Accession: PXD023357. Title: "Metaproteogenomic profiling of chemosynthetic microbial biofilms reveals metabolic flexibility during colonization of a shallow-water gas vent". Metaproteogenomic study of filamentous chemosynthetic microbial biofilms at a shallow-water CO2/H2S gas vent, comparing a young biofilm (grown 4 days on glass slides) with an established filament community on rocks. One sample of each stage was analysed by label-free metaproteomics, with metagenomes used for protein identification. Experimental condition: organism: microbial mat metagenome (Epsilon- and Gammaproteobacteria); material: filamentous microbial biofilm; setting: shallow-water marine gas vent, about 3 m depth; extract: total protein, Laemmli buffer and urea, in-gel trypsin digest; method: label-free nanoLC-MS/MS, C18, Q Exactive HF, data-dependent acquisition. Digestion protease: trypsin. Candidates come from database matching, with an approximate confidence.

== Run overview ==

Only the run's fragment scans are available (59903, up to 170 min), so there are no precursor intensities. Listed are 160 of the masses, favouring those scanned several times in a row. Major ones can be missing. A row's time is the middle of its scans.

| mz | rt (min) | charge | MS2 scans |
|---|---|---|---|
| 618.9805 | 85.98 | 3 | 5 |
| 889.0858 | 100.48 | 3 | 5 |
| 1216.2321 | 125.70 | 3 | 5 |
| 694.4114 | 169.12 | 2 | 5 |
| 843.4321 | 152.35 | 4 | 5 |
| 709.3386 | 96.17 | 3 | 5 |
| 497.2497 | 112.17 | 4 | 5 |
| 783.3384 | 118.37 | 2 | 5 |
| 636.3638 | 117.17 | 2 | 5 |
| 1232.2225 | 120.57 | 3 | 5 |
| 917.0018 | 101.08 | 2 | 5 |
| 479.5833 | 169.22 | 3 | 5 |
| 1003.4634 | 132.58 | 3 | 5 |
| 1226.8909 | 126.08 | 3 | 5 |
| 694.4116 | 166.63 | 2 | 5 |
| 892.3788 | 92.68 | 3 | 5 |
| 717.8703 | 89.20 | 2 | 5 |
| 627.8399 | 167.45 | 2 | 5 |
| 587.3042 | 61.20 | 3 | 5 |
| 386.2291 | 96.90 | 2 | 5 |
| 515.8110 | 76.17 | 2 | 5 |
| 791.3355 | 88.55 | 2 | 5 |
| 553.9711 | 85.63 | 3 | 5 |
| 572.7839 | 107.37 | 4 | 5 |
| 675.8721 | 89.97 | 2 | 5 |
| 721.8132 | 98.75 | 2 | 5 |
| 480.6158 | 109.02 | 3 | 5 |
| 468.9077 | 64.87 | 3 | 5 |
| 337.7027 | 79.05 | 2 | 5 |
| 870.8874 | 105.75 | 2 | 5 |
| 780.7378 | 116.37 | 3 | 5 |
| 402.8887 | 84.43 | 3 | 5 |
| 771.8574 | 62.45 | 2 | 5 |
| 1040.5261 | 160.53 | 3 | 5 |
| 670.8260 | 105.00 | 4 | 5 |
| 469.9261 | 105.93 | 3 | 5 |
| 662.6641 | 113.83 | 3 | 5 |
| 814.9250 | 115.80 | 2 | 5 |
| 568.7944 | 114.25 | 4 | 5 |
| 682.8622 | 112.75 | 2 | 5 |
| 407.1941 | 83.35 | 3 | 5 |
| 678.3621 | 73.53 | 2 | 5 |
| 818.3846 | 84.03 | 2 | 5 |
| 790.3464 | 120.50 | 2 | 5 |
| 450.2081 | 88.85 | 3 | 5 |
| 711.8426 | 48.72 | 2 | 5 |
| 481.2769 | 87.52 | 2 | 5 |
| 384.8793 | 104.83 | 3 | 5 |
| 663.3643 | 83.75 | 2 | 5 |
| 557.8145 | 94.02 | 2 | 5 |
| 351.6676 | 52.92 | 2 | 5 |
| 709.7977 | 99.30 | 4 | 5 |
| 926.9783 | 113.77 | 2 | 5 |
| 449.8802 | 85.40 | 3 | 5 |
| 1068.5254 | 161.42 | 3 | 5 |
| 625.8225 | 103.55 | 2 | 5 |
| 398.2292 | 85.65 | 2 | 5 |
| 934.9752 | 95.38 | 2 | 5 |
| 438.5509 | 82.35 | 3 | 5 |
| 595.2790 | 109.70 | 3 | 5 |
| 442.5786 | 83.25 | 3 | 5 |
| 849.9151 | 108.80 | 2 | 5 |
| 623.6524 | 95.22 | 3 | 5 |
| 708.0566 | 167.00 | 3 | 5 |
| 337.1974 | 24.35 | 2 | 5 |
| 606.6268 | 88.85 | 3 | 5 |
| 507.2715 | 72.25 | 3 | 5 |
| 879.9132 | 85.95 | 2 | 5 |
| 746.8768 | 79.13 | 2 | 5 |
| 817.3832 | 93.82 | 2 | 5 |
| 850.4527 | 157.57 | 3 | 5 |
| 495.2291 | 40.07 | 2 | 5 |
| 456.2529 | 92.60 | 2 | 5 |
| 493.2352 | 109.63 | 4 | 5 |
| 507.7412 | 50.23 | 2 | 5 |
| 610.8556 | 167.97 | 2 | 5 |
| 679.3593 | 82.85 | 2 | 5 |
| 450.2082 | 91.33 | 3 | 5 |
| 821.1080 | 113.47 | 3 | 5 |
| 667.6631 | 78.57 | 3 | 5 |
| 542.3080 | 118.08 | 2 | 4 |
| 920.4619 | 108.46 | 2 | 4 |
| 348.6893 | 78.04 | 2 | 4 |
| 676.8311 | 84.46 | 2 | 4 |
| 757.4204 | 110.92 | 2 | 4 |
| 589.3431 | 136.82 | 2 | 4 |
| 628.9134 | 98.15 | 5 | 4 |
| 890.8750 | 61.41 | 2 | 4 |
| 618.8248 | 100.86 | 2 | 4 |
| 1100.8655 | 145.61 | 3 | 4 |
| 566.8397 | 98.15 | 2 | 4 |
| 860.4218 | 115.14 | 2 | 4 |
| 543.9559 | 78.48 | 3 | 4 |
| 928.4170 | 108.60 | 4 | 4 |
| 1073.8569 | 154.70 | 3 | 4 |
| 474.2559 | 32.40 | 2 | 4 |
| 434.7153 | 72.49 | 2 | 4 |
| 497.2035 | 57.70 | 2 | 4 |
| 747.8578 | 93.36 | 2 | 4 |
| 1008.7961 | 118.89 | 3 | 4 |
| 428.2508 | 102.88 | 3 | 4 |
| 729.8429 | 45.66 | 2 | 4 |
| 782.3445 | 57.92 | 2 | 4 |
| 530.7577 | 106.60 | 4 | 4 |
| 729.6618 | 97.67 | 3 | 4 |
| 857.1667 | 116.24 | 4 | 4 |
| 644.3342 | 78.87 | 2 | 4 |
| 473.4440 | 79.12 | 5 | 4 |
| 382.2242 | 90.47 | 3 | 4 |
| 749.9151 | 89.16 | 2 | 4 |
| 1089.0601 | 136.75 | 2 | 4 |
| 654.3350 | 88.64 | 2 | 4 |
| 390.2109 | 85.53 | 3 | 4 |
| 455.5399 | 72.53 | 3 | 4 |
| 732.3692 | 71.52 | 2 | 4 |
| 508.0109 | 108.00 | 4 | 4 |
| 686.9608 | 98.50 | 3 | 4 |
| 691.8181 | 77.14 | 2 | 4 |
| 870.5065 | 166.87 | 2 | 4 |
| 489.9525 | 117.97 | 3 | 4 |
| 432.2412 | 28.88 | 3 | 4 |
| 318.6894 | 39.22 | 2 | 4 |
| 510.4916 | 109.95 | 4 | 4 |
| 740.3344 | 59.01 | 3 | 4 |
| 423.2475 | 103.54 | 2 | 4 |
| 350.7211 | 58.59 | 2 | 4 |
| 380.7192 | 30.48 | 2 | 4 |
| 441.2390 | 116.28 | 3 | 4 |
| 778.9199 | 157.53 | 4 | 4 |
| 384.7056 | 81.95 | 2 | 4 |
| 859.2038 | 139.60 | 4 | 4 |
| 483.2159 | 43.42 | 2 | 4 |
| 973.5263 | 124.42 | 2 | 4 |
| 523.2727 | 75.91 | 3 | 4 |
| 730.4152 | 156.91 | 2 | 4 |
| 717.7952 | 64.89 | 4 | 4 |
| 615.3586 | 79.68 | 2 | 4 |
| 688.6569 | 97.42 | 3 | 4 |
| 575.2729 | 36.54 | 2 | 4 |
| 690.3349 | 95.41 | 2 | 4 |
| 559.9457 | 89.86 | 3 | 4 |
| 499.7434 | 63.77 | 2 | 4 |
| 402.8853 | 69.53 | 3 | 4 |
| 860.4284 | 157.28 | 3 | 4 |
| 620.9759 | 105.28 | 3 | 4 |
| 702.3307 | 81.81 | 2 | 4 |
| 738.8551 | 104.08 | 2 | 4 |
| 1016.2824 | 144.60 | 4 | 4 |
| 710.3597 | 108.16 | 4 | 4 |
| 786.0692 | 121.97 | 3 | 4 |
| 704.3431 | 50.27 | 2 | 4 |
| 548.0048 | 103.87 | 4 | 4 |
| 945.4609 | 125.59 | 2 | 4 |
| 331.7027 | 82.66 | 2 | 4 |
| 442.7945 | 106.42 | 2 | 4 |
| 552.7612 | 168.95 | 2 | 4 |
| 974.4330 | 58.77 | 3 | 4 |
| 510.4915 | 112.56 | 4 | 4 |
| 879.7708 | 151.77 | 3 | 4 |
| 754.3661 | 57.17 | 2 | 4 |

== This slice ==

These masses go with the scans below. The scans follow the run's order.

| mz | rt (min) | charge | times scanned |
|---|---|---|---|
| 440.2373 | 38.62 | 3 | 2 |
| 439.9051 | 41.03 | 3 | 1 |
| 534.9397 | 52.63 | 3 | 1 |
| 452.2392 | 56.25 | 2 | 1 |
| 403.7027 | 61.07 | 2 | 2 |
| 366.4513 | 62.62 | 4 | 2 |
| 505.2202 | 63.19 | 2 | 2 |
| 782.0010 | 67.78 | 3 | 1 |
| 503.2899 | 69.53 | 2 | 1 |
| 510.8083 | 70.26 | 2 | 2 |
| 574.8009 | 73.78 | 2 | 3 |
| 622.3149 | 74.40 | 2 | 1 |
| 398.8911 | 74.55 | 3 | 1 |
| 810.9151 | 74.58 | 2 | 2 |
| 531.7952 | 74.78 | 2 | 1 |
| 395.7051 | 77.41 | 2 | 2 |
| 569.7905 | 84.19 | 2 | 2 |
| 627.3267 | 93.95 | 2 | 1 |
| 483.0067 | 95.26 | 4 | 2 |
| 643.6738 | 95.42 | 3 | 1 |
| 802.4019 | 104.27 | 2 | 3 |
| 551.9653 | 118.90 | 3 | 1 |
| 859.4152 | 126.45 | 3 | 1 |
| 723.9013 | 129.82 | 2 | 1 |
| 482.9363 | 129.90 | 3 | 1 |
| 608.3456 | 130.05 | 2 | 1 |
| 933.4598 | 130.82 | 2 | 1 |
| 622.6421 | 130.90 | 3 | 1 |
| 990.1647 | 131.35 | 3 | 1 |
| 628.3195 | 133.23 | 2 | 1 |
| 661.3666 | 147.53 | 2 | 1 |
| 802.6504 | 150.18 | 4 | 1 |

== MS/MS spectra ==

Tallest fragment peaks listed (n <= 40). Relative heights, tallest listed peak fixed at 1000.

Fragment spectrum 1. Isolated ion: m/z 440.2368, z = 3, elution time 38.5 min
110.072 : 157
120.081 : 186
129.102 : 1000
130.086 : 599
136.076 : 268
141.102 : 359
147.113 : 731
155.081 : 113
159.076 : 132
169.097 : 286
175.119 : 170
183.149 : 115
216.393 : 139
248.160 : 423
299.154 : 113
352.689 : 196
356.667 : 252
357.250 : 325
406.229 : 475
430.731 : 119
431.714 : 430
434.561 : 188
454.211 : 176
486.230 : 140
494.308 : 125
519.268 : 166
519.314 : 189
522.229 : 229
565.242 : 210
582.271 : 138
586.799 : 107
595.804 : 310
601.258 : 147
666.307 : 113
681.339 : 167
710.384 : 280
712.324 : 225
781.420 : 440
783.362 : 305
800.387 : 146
Matched peaks: 147.113 -> y1, 248.160 -> y2, 406.229 -> y4, 519.314 -> y5, 595.804 -> y11++, 800.387 -> b7, 586.799 -> b11++, 129.102 -> y1-H2O, 130.086 -> y1-NH3, 299.154 -> b5-NH3++, 712.324 -> b6-NH3, 356.667 -> b6-NH3++, 783.362 -> b7-NH3, 434.561 -> parent-NH3+++, 486.230 -> DRVD internal
Possible sequences:
#1 KDRVDDALSATK (probable)

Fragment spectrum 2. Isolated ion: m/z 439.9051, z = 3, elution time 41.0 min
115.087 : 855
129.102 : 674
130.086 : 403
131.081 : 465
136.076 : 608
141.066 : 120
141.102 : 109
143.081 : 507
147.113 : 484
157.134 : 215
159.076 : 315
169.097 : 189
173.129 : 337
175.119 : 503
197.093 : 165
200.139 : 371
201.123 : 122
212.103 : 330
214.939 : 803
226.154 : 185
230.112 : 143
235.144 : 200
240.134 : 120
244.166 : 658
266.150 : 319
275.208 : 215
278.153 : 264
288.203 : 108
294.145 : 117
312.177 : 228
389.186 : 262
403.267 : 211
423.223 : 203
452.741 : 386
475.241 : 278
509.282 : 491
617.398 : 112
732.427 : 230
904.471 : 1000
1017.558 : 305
Matched peaks: 147.113 -> y1, 275.208 -> y2, 403.267 -> y3, 617.398 -> y5, 732.427 -> y6, 904.471 -> y8, 452.741 -> y8++, 1017.558 -> y9, 509.282 -> y9++, 143.081 -> b2, 129.102 -> y1-H2O, 130.086 -> y1-NH3, 115.087 -> a2, 212.103 -> AAS-H2O internal, 230.112 -> AAS internal
Possible sequences:
#1 AAASIGDDTLQKK (secure)

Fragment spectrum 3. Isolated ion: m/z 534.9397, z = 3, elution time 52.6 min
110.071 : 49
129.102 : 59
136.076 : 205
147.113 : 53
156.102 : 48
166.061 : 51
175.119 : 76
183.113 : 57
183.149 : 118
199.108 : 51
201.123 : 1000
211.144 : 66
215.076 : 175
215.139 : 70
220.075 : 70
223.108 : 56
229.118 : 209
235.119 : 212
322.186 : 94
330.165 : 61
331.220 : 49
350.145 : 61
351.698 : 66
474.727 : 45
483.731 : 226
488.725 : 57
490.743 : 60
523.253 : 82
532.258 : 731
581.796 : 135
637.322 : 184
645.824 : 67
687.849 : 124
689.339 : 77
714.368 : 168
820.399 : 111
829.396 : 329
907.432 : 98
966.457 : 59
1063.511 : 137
Matched peaks: 147.113 -> y1, 714.368 -> y6, 829.396 -> y7, 966.457 -> y8, 483.731 -> y8++, 1063.511 -> y9, 532.258 -> y9++, 637.322 -> y11++, 687.849 -> y12++, 229.118 -> b2, 330.165 -> b3, 129.102 -> y1-H2O, 201.123 -> a2, 183.149 -> PL-CO internal, 199.108 -> TP internal, 211.144 -> PL internal, 215.139 -> IT internal, 235.119 -> PH internal, 350.145 -> PHN(deam) internal, 110.071 -> imm. H
Possible sequences:
#1 DITPLPHN(deam)GC(cam)RPPK (secure)

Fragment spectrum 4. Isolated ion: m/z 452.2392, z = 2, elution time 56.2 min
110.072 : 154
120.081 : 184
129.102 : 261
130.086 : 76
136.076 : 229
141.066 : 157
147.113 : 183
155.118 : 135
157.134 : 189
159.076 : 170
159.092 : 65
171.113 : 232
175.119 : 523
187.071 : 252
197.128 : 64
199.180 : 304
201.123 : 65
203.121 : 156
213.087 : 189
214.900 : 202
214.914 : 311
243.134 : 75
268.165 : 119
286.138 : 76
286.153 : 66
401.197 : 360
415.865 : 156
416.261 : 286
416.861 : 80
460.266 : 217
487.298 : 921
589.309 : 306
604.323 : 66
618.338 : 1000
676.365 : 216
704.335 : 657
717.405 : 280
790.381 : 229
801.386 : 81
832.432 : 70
Matched peaks: 175.119 -> y1, 416.261 -> y3, 487.298 -> y4, 618.338 -> y5, 717.405 -> y6, 832.432 -> y7, 187.071 -> b2, 286.138 -> b3, 286.153 -> y2-NH3, 159.076 -> a2
Possible sequences:
#1 ADVMALQR (secure)

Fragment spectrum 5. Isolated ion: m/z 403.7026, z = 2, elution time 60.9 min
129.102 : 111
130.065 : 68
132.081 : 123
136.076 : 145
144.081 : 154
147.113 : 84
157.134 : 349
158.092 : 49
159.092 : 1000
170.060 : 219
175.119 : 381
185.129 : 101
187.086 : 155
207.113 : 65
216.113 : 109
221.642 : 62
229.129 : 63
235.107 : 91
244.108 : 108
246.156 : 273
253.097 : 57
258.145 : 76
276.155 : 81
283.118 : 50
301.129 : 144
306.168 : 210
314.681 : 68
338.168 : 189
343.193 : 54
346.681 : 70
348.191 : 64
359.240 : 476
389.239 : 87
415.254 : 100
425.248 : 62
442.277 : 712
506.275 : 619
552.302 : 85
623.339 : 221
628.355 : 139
Matched peaks: 175.119 -> y1, 246.156 -> y2, 359.240 -> y3, 506.275 -> y4, 346.681 -> y5++, 301.129 -> b3, 158.092 -> y1-NH3, 229.129 -> y2-NH3, 442.277 -> y4-CH4SO, 628.355 -> y5-CH4SO, 314.681 -> y5-CH4SO++, 338.168 -> y5-NH3++, 283.118 -> b3-H2O, 157.134 -> IA-CO internal, 185.129 -> IA internal, 216.113 -> GW-CO internal, 244.108 -> GW internal, 159.092 -> imm. W
Possible sequences:
#1 GGWM(ox)IAR (secure)

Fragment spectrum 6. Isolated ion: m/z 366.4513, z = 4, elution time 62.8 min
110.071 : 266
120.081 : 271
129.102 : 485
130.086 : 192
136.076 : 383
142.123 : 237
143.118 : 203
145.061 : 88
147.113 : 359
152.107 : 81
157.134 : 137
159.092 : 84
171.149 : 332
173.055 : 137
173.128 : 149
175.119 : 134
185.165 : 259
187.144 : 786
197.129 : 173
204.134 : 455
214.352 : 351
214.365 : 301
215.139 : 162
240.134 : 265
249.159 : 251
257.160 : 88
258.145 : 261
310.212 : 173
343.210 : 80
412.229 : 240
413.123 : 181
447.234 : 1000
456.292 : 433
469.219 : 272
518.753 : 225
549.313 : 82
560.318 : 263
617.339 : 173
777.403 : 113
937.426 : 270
Matched peaks: 147.113 -> y1, 412.229 -> y3, 777.403 -> y6, 937.426 -> y7, 469.219 -> y7++, 518.753 -> y8++, 215.139 -> b2, 129.102 -> y1-H2O, 130.086 -> y1-NH3, 257.160 -> y2-H2O, 258.145 -> y2-NH3, 197.129 -> b2-H2O, 310.212 -> b3-H2O, 187.144 -> a2, 413.123 -> C(cam)DH internal, 110.071 -> imm. H
Possible sequences:
#1 ITIVVC(cam)DHIHQK (secure)

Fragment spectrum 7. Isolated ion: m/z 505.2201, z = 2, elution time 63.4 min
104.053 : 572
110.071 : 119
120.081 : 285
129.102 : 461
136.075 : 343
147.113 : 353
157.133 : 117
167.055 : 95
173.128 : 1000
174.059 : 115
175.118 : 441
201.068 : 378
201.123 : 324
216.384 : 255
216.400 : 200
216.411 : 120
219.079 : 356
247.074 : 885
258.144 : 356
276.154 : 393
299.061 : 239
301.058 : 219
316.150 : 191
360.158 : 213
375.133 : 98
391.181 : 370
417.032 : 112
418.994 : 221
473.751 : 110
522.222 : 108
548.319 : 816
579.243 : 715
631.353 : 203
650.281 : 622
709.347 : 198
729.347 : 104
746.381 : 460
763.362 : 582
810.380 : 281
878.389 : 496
Matched peaks: 147.113 -> y1, 276.154 -> y2, 391.181 -> y3, 522.222 -> y4, 579.243 -> y5, 650.281 -> y6, 763.362 -> y7, 878.389 -> y8, 247.074 -> b2, 360.158 -> b3, 129.102 -> y1-H2O, 258.144 -> y2-H2O, 219.079 -> a2, 375.133 -> AGMD internal, 104.053 -> imm. M
Possible sequences:
#1 MDLAGMDEK (secure)

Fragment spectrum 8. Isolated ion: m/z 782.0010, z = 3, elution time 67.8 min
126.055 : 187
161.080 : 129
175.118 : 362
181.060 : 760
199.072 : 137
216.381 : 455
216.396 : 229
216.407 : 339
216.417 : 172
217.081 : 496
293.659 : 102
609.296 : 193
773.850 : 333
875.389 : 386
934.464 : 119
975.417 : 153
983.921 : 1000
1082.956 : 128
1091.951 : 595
Matched peaks: nothing assigned
Possible sequences: no peptide assigned

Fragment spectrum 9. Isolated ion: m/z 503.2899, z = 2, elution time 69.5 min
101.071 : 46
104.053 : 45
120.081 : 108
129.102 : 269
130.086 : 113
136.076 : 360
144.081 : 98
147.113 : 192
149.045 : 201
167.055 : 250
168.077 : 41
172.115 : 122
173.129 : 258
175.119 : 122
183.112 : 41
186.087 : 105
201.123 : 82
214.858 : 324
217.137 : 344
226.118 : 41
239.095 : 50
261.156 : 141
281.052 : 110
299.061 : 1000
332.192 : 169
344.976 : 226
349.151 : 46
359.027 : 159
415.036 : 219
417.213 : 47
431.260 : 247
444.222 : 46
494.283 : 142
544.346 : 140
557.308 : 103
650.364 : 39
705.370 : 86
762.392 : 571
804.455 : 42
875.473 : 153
Matched peaks: 147.113 -> y1, 261.156 -> y2, 332.192 -> y3, 431.260 -> y4, 544.346 -> y5, 186.087 -> b2, 349.151 -> b3, 129.102 -> y1-H2O, 130.086 -> y1-NH3, 168.077 -> b2-H2O, 444.222 -> b4-H2O, 557.308 -> b5-H2O, 101.071 -> a1, 494.283 -> parent-H2O++, 136.076 -> imm. Y
Possible sequences:
#1 QGYLIVANK (secure)

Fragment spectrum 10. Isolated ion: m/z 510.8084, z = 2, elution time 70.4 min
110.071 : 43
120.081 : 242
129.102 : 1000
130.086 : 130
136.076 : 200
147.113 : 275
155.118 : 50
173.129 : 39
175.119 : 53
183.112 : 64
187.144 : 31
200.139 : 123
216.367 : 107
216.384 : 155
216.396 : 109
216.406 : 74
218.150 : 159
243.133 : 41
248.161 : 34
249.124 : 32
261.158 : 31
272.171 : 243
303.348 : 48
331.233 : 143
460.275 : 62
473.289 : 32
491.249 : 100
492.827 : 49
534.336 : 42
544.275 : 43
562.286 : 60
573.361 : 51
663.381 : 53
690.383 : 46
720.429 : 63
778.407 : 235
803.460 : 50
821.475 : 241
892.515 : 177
Matched peaks: 147.113 -> y1, 218.150 -> y2, 331.233 -> y3, 460.275 -> y4, 573.361 -> y5, 720.429 -> y6, 821.475 -> y7, 892.515 -> y8, 200.139 -> b2, 690.383 -> b6, 803.460 -> b7, 129.102 -> y1-H2O, 130.086 -> y1-NH3, 183.112 -> b2-NH3, 272.171 -> b5-H2O++, 243.133 -> IE internal, 249.124 -> TF internal, 261.158 -> FI internal, 491.249 -> TFIE internal, 120.081 -> imm. F
Possible sequences:
#1 KATFIELAK (secure)

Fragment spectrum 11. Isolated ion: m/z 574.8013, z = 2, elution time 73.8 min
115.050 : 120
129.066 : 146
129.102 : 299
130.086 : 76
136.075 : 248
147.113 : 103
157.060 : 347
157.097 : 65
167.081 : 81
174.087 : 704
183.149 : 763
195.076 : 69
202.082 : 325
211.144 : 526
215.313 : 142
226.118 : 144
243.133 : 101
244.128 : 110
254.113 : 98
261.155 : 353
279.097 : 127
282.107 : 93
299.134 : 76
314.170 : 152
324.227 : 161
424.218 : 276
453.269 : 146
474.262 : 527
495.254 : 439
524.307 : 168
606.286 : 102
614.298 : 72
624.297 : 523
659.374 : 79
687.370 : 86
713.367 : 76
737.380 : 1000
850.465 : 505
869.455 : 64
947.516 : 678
Matched peaks: 147.113 -> y1, 261.155 -> y2, 424.218 -> y3, 495.254 -> y4, 624.297 -> y5, 737.380 -> y6, 850.465 -> y7, 947.516 -> y8, 474.262 -> y8++, 202.082 -> b2, 299.134 -> b3, 129.102 -> y1-H2O, 130.086 -> y1-NH3, 244.128 -> y2-NH3, 606.286 -> y5-H2O, 282.107 -> b3-NH3, 174.087 -> a2, 183.149 -> PL-CO internal, 211.144 -> PL internal, 243.133 -> LE internal, 314.170 -> LEA internal, 324.227 -> PLL internal, 453.269 -> PLLE internal, 524.307 -> PLLEA internal, 687.370 -> PLLEAY internal, 136.075 -> imm. Y
Possible sequences:
#1 NSPLLEAYNK (secure)

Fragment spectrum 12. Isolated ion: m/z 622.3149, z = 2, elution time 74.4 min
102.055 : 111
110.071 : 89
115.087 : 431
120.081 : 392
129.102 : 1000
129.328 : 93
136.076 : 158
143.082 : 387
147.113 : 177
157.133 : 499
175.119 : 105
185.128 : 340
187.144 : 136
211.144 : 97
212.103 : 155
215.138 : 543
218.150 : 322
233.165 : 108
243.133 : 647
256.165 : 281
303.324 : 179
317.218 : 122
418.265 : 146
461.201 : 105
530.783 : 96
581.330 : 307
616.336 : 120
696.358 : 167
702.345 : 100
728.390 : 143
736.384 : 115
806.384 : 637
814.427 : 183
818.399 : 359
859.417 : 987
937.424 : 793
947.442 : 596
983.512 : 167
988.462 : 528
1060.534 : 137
Matched peaks: 147.113 -> y1, 218.150 -> y2, 317.218 -> y3, 418.265 -> y4, 581.330 -> y5, 696.358 -> y6, 859.417 -> y7, 988.462 -> y8, 143.082 -> b2, 256.165 -> b3, 129.102 -> y1-H2O, 115.087 -> a2, 102.055 -> imm. E, 136.076 -> imm. Y
Possible sequences:
#1 AALEYDYTVAK (secure)

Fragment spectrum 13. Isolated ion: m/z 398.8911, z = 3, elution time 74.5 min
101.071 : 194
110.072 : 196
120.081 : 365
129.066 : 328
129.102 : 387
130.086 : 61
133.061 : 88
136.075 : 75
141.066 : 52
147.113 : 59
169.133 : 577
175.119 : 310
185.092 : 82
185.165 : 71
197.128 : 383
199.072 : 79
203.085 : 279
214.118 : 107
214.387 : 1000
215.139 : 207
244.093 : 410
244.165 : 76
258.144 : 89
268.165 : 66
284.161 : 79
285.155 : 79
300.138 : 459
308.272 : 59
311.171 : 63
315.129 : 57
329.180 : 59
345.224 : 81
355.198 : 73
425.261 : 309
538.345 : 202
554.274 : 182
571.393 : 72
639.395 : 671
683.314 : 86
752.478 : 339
Matched peaks: 175.119 -> y1, 425.261 -> y3, 538.345 -> y4, 639.395 -> y5, 752.478 -> y6, 129.066 -> b2, 315.129 -> b4, 101.071 -> a2, 244.093 -> GAD internal, 110.072 -> imm. H
Possible sequences:
#1 AGADQITIHLR (secure)

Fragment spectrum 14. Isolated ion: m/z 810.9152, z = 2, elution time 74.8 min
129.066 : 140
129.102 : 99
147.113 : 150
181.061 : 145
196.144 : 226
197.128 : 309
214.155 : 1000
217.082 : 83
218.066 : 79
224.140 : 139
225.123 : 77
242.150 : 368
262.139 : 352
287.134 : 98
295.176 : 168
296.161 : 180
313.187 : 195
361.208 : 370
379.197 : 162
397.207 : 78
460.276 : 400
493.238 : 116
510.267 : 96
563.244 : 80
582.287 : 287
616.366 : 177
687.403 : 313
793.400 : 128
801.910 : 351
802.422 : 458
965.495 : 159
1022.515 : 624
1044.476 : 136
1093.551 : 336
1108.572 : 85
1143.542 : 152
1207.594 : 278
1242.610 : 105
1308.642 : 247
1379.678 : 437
Matched peaks: 147.113 -> y1, 262.139 -> y2, 361.208 -> y3, 460.276 -> y4, 616.366 -> y6, 687.403 -> y7, 802.422 -> y8, 965.495 -> y9, 1022.515 -> y10, 1093.551 -> y11, 1207.594 -> y12, 1308.642 -> y13, 1379.678 -> y14, 242.150 -> b2, 313.187 -> b3, 129.102 -> y1-H2O, 224.140 -> b2-H2O, 225.123 -> b2-NH3, 295.176 -> b3-H2O, 296.161 -> b3-NH3, 397.207 -> b4-NH3, 510.267 -> b5-H2O, 582.287 -> b6-NH3, 1044.476 -> b11-H2O, 1143.542 -> b12-H2O, 1242.610 -> b13-H2O, 214.155 -> a2, 801.910 -> parent-H2O++, 129.066 -> AG internal, 287.134 -> ATN internal
Possible sequences:
#1 QIATNAGYDAGVVVDK (secure)

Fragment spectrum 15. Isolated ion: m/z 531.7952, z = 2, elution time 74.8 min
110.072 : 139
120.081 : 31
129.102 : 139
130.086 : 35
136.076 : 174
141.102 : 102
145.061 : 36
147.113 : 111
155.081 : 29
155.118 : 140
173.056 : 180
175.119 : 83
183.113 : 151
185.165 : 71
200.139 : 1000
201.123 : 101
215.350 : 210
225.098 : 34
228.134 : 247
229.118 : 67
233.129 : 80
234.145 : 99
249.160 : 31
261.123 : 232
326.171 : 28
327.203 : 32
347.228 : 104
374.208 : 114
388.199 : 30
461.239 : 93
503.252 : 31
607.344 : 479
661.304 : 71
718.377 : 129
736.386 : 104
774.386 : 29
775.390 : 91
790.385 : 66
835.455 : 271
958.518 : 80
Matched peaks: 147.113 -> y1, 234.145 -> y2, 347.228 -> y3, 607.344 -> y5, 736.386 -> y6, 835.455 -> y7, 228.134 -> b2, 327.203 -> b3, 129.102 -> y1-H2O, 130.086 -> y1-NH3, 718.377 -> y6-H2O, 200.139 -> a2, 183.113 -> IS-H2O internal, 201.123 -> IS internal, 229.118 -> VE internal, 233.129 -> PY-CO internal, 261.123 -> PY internal, 326.171 -> VEP internal, 374.208 -> PYI internal, 461.239 -> PYIS internal, 503.252 -> EPYI internal, 136.076 -> imm. Y
Possible sequences:
#1 NIVEPYISK (secure)

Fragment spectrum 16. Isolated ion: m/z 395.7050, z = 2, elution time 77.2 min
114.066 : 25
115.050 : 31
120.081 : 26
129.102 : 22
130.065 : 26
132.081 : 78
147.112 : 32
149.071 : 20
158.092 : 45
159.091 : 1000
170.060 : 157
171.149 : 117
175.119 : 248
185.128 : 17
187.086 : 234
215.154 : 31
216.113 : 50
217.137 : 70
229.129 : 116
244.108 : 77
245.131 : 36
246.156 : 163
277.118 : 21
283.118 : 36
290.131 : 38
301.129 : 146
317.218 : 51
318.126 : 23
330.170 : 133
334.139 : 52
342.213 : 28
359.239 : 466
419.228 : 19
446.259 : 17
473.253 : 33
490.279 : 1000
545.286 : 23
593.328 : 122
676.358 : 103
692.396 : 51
Against scan 5, the neutral mass is about 16.00 Da lighter. The peaks in common include scan 5's b3, y1, y2 and y3. Moved by the same mass: scan 5's y4 to 490.279.
Matched peaks: 175.119 -> y1, 246.156 -> y2, 359.239 -> y3, 490.279 -> y4, 676.358 -> y5, 115.050 -> b2, 301.129 -> b3, 158.092 -> y1-NH3, 229.129 -> y2-NH3, 342.213 -> y3-NH3, 473.253 -> y4-NH3, 330.170 -> y5-NH3++, 283.118 -> b3-H2O, 185.128 -> IA internal, 216.113 -> GW-CO internal, 217.137 -> MI-CO internal, 244.108 -> GW internal, 245.131 -> MI internal, 290.131 -> WM-CO internal, 318.126 -> WM internal, 159.091 -> imm. W
Possible sequences:
#1 GGWMIAR (secure)

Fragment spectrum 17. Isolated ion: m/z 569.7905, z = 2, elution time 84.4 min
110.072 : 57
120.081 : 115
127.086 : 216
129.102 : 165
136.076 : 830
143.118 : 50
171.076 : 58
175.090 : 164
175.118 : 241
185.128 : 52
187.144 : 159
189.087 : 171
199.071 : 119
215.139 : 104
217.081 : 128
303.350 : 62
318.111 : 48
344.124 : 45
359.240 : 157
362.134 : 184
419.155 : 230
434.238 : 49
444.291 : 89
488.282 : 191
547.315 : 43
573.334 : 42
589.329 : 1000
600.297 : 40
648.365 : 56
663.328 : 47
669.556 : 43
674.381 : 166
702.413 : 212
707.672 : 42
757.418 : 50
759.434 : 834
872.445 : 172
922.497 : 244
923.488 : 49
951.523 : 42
Matched peaks: 175.118 -> y1, 359.240 -> y3, 488.282 -> y4, 589.329 -> y5, 702.413 -> y6, 759.434 -> y7, 922.497 -> y8, 217.081 -> b2, 199.071 -> b2-H2O, 362.134 -> b3-H2O, 419.155 -> b4-H2O, 189.087 -> a2, 185.128 -> AL internal, 187.144 -> IT-CO internal, 215.139 -> IT internal, 136.076 -> imm. Y
Possible sequences:
#1 ESYGITEALR (secure)

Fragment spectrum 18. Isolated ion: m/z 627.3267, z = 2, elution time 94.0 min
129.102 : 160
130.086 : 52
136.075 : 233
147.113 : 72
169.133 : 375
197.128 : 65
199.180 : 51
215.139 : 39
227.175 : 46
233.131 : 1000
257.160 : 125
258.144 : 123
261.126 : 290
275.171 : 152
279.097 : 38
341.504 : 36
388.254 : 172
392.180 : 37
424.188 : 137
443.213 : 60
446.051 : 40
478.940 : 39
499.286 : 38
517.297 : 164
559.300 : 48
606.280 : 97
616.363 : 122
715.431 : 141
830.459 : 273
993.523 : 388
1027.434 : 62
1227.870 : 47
Matched peaks: 147.113 -> y1, 275.171 -> y2, 388.254 -> y3, 517.297 -> y4, 616.363 -> y5, 715.431 -> y6, 830.459 -> y7, 993.523 -> y8, 261.126 -> b2, 424.188 -> b3, 129.102 -> y1-H2O, 130.086 -> y1-NH3, 257.160 -> y2-H2O, 258.144 -> y2-NH3, 499.286 -> y4-H2O, 197.128 -> b2-CH4SO, 233.131 -> a2, 279.097 -> YD internal, 392.180 -> LYD internal, 443.213 -> DVVE internal, 136.075 -> imm. Y
Possible sequences:
#1 M(ox)LYDVVEIQK (secure)

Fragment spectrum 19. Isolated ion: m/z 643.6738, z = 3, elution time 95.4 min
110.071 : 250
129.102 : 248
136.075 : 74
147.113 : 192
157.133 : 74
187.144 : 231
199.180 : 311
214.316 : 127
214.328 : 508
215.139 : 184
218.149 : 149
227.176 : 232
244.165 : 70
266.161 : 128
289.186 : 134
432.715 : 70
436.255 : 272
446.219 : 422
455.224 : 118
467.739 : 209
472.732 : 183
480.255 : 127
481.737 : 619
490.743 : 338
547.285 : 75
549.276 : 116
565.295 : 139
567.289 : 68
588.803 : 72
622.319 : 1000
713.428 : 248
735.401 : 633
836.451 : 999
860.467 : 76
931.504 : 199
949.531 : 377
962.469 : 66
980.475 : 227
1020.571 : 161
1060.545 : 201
Matched peaks: 147.113 -> y1, 218.149 -> y2, 289.186 -> y3, 436.255 -> y4, 565.295 -> y5, 622.319 -> y6, 735.401 -> y7, 836.451 -> y8, 949.531 -> y9, 1020.571 -> y10, 266.161 -> b2, 480.255 -> b4, 567.289 -> b5, 455.224 -> b9++, 980.475 -> b10, 490.743 -> b10++, 547.285 -> b11++, 129.102 -> y1-H2O, 549.276 -> b5-H2O, 446.219 -> b9-H2O++, 962.469 -> b10-H2O, 481.737 -> b10-H2O++, 588.803 -> b12-H2O++, 187.144 -> LT-CO internal, 215.139 -> LT internal, 110.071 -> imm. H
Possible sequences:
#1 HKVDSPSGTALTLGEFAAK (secure)

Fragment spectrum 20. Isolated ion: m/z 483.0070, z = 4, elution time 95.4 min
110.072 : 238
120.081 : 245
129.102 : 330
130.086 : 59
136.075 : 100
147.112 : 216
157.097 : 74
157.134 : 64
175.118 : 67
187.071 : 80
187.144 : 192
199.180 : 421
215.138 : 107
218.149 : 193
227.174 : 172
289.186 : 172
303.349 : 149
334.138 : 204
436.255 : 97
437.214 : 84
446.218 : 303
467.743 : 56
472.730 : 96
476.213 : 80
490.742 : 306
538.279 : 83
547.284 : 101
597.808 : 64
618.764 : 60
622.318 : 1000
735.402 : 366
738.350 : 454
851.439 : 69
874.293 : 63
The same neutral mass as scan 19, at another charge and at about the same time. The peaks in common include that scan's b10++, b11++, y1, y2, y3, y4, y6 and y7.
Matched peaks: 147.112 -> y1, 218.149 -> y2, 289.186 -> y3, 436.255 -> y4, 622.318 -> y6, 735.402 -> y7, 490.742 -> b10++, 547.284 -> b11++, 597.808 -> b12++, 129.102 -> y1-H2O, 130.086 -> y1-NH3, 446.218 -> b9-H2O++, 538.279 -> b11-H2O++, 187.071 -> GE internal, 187.144 -> LT-CO internal, 215.138 -> LT internal, 334.138 -> GEF internal, 110.072 -> imm. H, 120.081 -> imm. F
Possible sequences:
#1 HKVDSPSGTALTLGEFAAK (probable)

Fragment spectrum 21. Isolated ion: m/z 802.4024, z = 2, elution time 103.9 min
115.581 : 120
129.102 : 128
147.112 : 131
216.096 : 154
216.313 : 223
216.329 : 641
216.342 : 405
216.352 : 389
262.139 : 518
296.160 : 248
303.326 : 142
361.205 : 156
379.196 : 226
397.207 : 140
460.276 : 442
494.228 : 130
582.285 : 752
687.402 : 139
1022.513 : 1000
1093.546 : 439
Against scan 14, this peptide measures about 17.03 Da lighter. Shared peaks include that scan's y1, y2, y3, y4, y7, y10 and y11. Moved by the same mass: that scan's b3 to 296.160.
Matched peaks: 147.112 -> y1, 262.139 -> y2, 361.205 -> y3, 460.276 -> y4, 687.402 -> y7, 1022.513 -> y10, 1093.546 -> y11, 296.160 -> b3, 397.207 -> b4, 582.285 -> b6, 129.102 -> y1-H2O, 379.196 -> b4-H2O, 494.228 -> b5-NH3, 216.096 -> TN internal
Possible sequences:
#1 (pyro)-QIATNAGYDAGVVVDK (secure)

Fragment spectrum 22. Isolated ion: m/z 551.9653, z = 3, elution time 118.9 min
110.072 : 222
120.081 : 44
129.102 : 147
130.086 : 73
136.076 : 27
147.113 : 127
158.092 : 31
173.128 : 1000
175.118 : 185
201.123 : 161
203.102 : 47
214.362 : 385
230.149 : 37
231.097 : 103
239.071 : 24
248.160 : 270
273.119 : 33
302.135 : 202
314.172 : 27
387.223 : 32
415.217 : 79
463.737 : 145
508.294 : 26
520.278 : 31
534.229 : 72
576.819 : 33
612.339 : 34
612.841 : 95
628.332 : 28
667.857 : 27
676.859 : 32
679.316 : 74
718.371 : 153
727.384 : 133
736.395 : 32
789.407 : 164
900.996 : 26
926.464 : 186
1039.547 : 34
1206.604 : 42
Matched peaks: 147.113 -> y1, 248.160 -> y2, 718.371 -> y7, 789.407 -> y8, 926.464 -> y9, 463.737 -> y9++, 1039.547 -> y10, 520.278 -> y10++, 576.819 -> y11++, 612.339 -> y12++, 676.859 -> y13++, 727.384 -> y14++, 201.123 -> b2, 129.102 -> y1-H2O, 130.086 -> y1-NH3, 230.149 -> y2-H2O, 667.857 -> y13-H2O++, 173.128 -> a2, 203.102 -> TE-CO internal, 231.097 -> TE internal, 302.135 -> TEA internal, 314.172 -> EAL internal, 415.217 -> LTEA internal, 110.072 -> imm. H
Possible sequences:
#1 SLTEALIHAGANLDTK (secure)

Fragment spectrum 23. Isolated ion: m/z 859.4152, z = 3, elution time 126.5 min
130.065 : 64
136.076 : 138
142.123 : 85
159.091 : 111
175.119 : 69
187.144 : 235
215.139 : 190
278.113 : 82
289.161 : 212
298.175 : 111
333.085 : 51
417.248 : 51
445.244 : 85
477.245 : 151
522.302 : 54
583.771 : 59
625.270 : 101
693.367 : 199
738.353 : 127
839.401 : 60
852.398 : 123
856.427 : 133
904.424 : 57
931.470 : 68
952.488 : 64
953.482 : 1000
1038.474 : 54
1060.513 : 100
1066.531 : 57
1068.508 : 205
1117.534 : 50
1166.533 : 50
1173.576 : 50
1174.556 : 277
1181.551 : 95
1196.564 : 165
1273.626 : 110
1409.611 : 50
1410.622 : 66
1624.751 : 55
Matched peaks: 175.119 -> y1, 522.302 -> y4, 693.367 -> y6, 856.427 -> y7, 953.482 -> y8, 477.245 -> y8++, 1068.508 -> y9, 1196.564 -> y10, 1624.751 -> y13, 1181.551 -> y19++, 215.139 -> b2, 839.401 -> b7, 952.488 -> b8, 1066.531 -> b9, 852.398 -> b14-NH3++, 187.144 -> a2, 278.113 -> NY internal, 625.270 -> PENHF internal, 738.353 -> PENHFI internal, 136.076 -> imm. Y, 159.091 -> imm. W
Possible sequences:
#1 ITPENHFINWQQDPYGNYLAR (secure)

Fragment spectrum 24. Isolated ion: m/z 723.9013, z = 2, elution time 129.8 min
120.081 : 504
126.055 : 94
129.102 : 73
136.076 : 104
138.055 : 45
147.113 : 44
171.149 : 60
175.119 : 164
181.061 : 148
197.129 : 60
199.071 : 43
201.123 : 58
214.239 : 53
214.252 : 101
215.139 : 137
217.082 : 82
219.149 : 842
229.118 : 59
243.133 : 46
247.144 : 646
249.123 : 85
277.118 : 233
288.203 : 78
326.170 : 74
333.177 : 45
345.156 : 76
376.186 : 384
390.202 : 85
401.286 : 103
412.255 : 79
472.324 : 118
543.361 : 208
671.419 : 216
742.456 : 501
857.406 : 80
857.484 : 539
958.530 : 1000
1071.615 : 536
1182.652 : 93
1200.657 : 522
Matched peaks: 175.119 -> y1, 288.203 -> y2, 401.286 -> y3, 472.324 -> y4, 543.361 -> y5, 671.419 -> y6, 742.456 -> y7, 857.484 -> y8, 958.530 -> y9, 1071.615 -> y10, 1200.657 -> y11, 247.144 -> b2, 376.186 -> b3, 1182.652 -> y11-H2O, 219.149 -> a2, 197.129 -> LT-H2O internal, 199.071 -> TD-H2O internal, 215.139 -> LT internal, 217.082 -> TD internal, 243.133 -> EL internal, 249.123 -> FE-CO internal, 277.118 -> FE internal, 390.202 -> FEL internal, 120.081 -> imm. F
Possible sequences:
#1 VFELTDAQAALIR (secure)

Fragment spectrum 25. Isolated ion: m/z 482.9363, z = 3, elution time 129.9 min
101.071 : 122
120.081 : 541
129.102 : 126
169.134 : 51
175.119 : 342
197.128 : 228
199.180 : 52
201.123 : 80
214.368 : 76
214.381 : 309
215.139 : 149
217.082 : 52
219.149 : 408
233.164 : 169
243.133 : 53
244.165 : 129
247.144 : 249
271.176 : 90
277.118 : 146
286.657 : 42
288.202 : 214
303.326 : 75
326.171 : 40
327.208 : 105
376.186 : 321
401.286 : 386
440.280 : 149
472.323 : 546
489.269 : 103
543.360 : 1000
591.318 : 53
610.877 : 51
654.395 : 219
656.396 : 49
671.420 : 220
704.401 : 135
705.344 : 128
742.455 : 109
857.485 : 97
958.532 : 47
The same neutral mass as scan 24, at another charge and at about the same time. Shared peaks include that scan's y2, y3, y4, y5, y6, y7, y8 and y9.
Matched peaks: 175.119 -> y1, 288.202 -> y2, 401.286 -> y3, 472.323 -> y4, 543.360 -> y5, 671.420 -> y6, 742.455 -> y7, 857.485 -> y8, 958.532 -> y9, 247.144 -> b2, 376.186 -> b3, 489.269 -> b4, 705.344 -> b6, 271.176 -> y2-NH3, 654.395 -> y6-NH3, 219.149 -> a2, 197.128 -> LT-H2O internal, 215.139 -> LT internal, 217.082 -> TD internal, 243.133 -> EL internal, 277.118 -> FE internal, 101.071 -> imm. Q, 120.081 -> imm. F
Possible sequences:
#1 VFELTDAQAALIR (secure)

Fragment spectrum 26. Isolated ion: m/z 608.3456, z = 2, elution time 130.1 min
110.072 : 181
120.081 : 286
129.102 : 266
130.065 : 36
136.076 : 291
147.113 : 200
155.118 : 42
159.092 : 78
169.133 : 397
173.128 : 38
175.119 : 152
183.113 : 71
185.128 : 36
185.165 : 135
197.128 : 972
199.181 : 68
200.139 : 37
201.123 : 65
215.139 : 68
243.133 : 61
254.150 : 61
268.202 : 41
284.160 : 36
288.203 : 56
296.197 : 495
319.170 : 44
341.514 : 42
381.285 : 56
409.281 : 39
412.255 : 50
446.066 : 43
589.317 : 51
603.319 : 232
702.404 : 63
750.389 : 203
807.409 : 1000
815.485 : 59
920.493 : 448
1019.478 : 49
Matched peaks: 175.119 -> y1, 319.170 -> y3, 603.319 -> y6, 750.389 -> y7, 807.409 -> y8, 920.493 -> y9, 197.128 -> b2, 296.197 -> b3, 409.281 -> b4, 169.133 -> a2, 268.202 -> a3, 381.285 -> a4, 120.081 -> imm. F
Possible sequences:
#1 (+26)-LGVIGFGNIGSR (probable)

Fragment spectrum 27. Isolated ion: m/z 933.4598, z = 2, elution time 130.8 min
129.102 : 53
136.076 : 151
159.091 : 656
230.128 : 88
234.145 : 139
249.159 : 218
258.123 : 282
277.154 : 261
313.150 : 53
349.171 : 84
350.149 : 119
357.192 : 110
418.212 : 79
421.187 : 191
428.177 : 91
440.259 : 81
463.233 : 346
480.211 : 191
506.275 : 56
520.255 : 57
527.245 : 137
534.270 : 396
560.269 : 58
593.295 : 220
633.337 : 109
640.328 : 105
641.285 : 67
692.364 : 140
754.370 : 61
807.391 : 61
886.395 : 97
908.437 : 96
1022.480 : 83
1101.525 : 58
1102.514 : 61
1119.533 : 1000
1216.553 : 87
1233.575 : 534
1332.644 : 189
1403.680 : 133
Matched peaks: 234.145 -> y2, 349.171 -> y3, 480.211 -> y4, 593.295 -> y5, 692.364 -> y6, 807.391 -> y7, 908.437 -> y8, 1022.480 -> y9, 1119.533 -> y10, 560.269 -> y10++, 1233.575 -> y11, 1332.644 -> y12, 1403.680 -> y13, 277.154 -> b2, 463.233 -> b3, 534.270 -> b4, 633.337 -> b5, 129.102 -> y1-H2O, 1101.525 -> y10-H2O, 1102.514 -> y10-NH3, 1216.553 -> y11-NH3, 249.159 -> a2, 506.275 -> a4, 230.128 -> WA-CO internal, 258.123 -> WA internal, 313.150 -> PNT internal, 350.149 -> YW internal, 357.192 -> WAV internal, 421.187 -> YWA internal, 428.177 -> PNTD internal, 520.255 -> YWAV internal, 527.245 -> PNTDV internal, 640.328 -> PNTDVI internal, 136.076 -> imm. Y, 159.091 -> imm. W
Possible sequences:
#1 LYWAVNPNTDVIMDSK (secure)

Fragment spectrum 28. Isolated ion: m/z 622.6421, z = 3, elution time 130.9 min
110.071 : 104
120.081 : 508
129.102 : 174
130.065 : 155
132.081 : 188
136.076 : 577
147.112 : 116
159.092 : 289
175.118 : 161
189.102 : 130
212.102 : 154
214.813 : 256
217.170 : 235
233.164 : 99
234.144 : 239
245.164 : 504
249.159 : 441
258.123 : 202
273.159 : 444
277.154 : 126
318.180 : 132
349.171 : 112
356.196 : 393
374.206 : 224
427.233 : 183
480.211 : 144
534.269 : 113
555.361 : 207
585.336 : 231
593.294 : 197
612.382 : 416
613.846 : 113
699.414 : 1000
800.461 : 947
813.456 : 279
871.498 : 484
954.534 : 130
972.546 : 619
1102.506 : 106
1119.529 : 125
The same neutral mass as scan 27, at another charge and at about the same time. The peaks in common include that scan's b2, b4, y2, y3, y4, y5 and y10.
Matched peaks: 147.112 -> y1, 234.144 -> y2, 349.171 -> y3, 480.211 -> y4, 593.294 -> y5, 1119.529 -> y10, 277.154 -> b2, 534.269 -> b4, 129.102 -> y1-H2O, 1102.506 -> y10-NH3, 249.159 -> a2, 136.076 -> imm. Y, 159.092 -> imm. W
Possible sequences:
#1 LYWAVNPNTDVIMDSK (secure)

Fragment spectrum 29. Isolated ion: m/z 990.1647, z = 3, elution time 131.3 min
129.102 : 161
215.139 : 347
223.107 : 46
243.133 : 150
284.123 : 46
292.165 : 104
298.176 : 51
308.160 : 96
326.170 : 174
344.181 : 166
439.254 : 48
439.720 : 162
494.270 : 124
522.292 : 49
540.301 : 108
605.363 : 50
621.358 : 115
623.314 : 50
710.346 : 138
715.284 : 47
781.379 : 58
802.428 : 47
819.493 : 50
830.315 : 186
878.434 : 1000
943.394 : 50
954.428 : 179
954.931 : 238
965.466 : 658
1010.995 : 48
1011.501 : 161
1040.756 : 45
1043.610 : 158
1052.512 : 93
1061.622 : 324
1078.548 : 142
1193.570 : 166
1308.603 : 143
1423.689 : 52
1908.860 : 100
Matched peaks: 494.270 -> y4, 623.314 -> y5, 710.346 -> y6, 781.379 -> y7, 878.434 -> y8, 439.720 -> y8++, 965.466 -> y9, 1078.548 -> y10, 1193.570 -> y11, 1308.603 -> y12, 954.428 -> y18++, 243.133 -> b2, 344.181 -> b3, 1061.622 -> b9, 326.170 -> b3-H2O, 439.254 -> b4-H2O, 540.301 -> b5-H2O, 802.428 -> b7-H2O, 1043.610 -> b9-H2O, 215.139 -> a2, 284.123 -> PGE internal, 292.165 -> YK internal, 298.176 -> LSP internal, 954.931 -> y18++ isotope
Possible sequences:
#1 EITLTVYKIPGETNTDDLSPASEAFTR (secure)

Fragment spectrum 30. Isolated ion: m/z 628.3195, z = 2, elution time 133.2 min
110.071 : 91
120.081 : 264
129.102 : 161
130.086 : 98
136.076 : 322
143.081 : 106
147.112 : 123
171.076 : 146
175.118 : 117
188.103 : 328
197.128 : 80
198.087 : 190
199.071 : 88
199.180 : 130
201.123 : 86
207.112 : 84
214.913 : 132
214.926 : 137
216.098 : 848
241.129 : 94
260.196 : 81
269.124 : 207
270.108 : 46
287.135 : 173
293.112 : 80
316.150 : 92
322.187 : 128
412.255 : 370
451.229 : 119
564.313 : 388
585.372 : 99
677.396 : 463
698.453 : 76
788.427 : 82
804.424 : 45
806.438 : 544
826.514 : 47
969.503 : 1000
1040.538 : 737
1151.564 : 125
Matched peaks: 322.187 -> y2, 451.229 -> y3, 564.313 -> y4, 677.396 -> y5, 806.438 -> y6, 969.503 -> y7, 1040.538 -> y8, 216.098 -> b2, 287.135 -> b3, 788.427 -> y6-H2O, 198.087 -> b2-H2O, 199.071 -> b2-NH3, 269.124 -> b3-H2O, 270.108 -> b3-NH3, 188.103 -> a2, 293.112 -> YE internal, 120.081 -> imm. F, 136.076 -> imm. Y
Possible sequences:
#1 NTAYEILERF (secure)

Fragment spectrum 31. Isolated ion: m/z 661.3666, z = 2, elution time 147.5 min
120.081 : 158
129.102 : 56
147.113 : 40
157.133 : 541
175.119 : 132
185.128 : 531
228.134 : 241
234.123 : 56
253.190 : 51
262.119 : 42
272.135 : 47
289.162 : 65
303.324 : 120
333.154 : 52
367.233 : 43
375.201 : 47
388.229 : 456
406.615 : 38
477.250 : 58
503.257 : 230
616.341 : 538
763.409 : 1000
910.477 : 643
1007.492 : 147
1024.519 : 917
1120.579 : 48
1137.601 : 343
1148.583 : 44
Matched peaks: 175.119 -> y1, 289.162 -> y2, 388.229 -> y3, 503.257 -> y4, 616.341 -> y5, 763.409 -> y6, 910.477 -> y7, 1024.519 -> y8, 1137.601 -> y9, 185.128 -> b2, 272.135 -> y2-NH3, 1007.492 -> y8-NH3, 1120.579 -> y9-NH3, 157.133 -> a2, 228.134 -> IN internal, 234.123 -> NF-CO internal, 262.119 -> NF internal, 375.201 -> INF internal, 120.081 -> imm. F
Possible sequences:
#1 ALINFFLDVNR (secure)

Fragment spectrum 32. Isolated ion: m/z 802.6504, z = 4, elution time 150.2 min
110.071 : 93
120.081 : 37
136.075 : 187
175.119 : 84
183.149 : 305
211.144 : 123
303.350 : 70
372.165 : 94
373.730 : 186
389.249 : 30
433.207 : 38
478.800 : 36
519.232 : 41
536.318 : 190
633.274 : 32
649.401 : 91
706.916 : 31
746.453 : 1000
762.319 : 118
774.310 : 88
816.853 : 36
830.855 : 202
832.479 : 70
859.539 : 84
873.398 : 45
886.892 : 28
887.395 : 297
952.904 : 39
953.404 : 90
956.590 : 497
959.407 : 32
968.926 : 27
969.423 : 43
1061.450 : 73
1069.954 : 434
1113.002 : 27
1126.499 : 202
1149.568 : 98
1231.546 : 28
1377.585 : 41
Matched peaks: nothing assigned
Possible sequences: no confident match

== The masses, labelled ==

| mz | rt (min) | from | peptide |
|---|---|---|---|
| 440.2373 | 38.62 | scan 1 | KDRVDDALSATK |
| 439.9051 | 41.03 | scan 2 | AAASIGDDTLQKK |
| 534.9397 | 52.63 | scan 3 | DITPLPHN(deam)GC(cam)RPPK |
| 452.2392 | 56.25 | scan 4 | ADVMALQR |
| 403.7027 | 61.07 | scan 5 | GGWM(ox)IAR |
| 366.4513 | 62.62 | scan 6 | ITIVVC(cam)DHIHQK |
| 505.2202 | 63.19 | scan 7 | MDLAGMDEK |
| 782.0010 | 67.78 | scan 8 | no label |
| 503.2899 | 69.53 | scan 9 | QGYLIVANK |
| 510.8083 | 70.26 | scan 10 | KATFIELAK |
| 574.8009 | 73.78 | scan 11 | NSPLLEAYNK |
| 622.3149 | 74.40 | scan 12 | AALEYDYTVAK |
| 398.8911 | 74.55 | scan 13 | AGADQITIHLR |
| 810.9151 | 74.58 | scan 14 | QIATNAGYDAGVVVDK |
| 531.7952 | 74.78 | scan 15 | NIVEPYISK |
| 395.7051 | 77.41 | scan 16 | GGWMIAR |
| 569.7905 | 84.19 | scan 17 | ESYGITEALR |
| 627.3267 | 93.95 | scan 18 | M(ox)LYDVVEIQK |
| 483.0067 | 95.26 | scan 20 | HKVDSPSGTALTLGEFAAK |
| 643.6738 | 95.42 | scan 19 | HKVDSPSGTALTLGEFAAK |
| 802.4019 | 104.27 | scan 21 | (pyro)-QIATNAGYDAGVVVDK |
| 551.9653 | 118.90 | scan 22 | SLTEALIHAGANLDTK |
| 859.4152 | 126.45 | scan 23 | ITPENHFINWQQDPYGNYLAR |
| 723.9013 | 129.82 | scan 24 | VFELTDAQAALIR |
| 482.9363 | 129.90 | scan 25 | VFELTDAQAALIR |
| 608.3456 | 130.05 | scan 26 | (+26)-LGVIGFGNIGSR |
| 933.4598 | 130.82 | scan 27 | LYWAVNPNTDVIMDSK |
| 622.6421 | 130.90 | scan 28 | LYWAVNPNTDVIMDSK |
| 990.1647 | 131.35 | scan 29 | EITLTVYKIPGETNTDDLSPASEAFTR |
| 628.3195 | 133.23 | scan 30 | NTAYEILERF |
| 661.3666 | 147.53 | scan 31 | ALINFFLDVNR |
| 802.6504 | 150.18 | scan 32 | no label |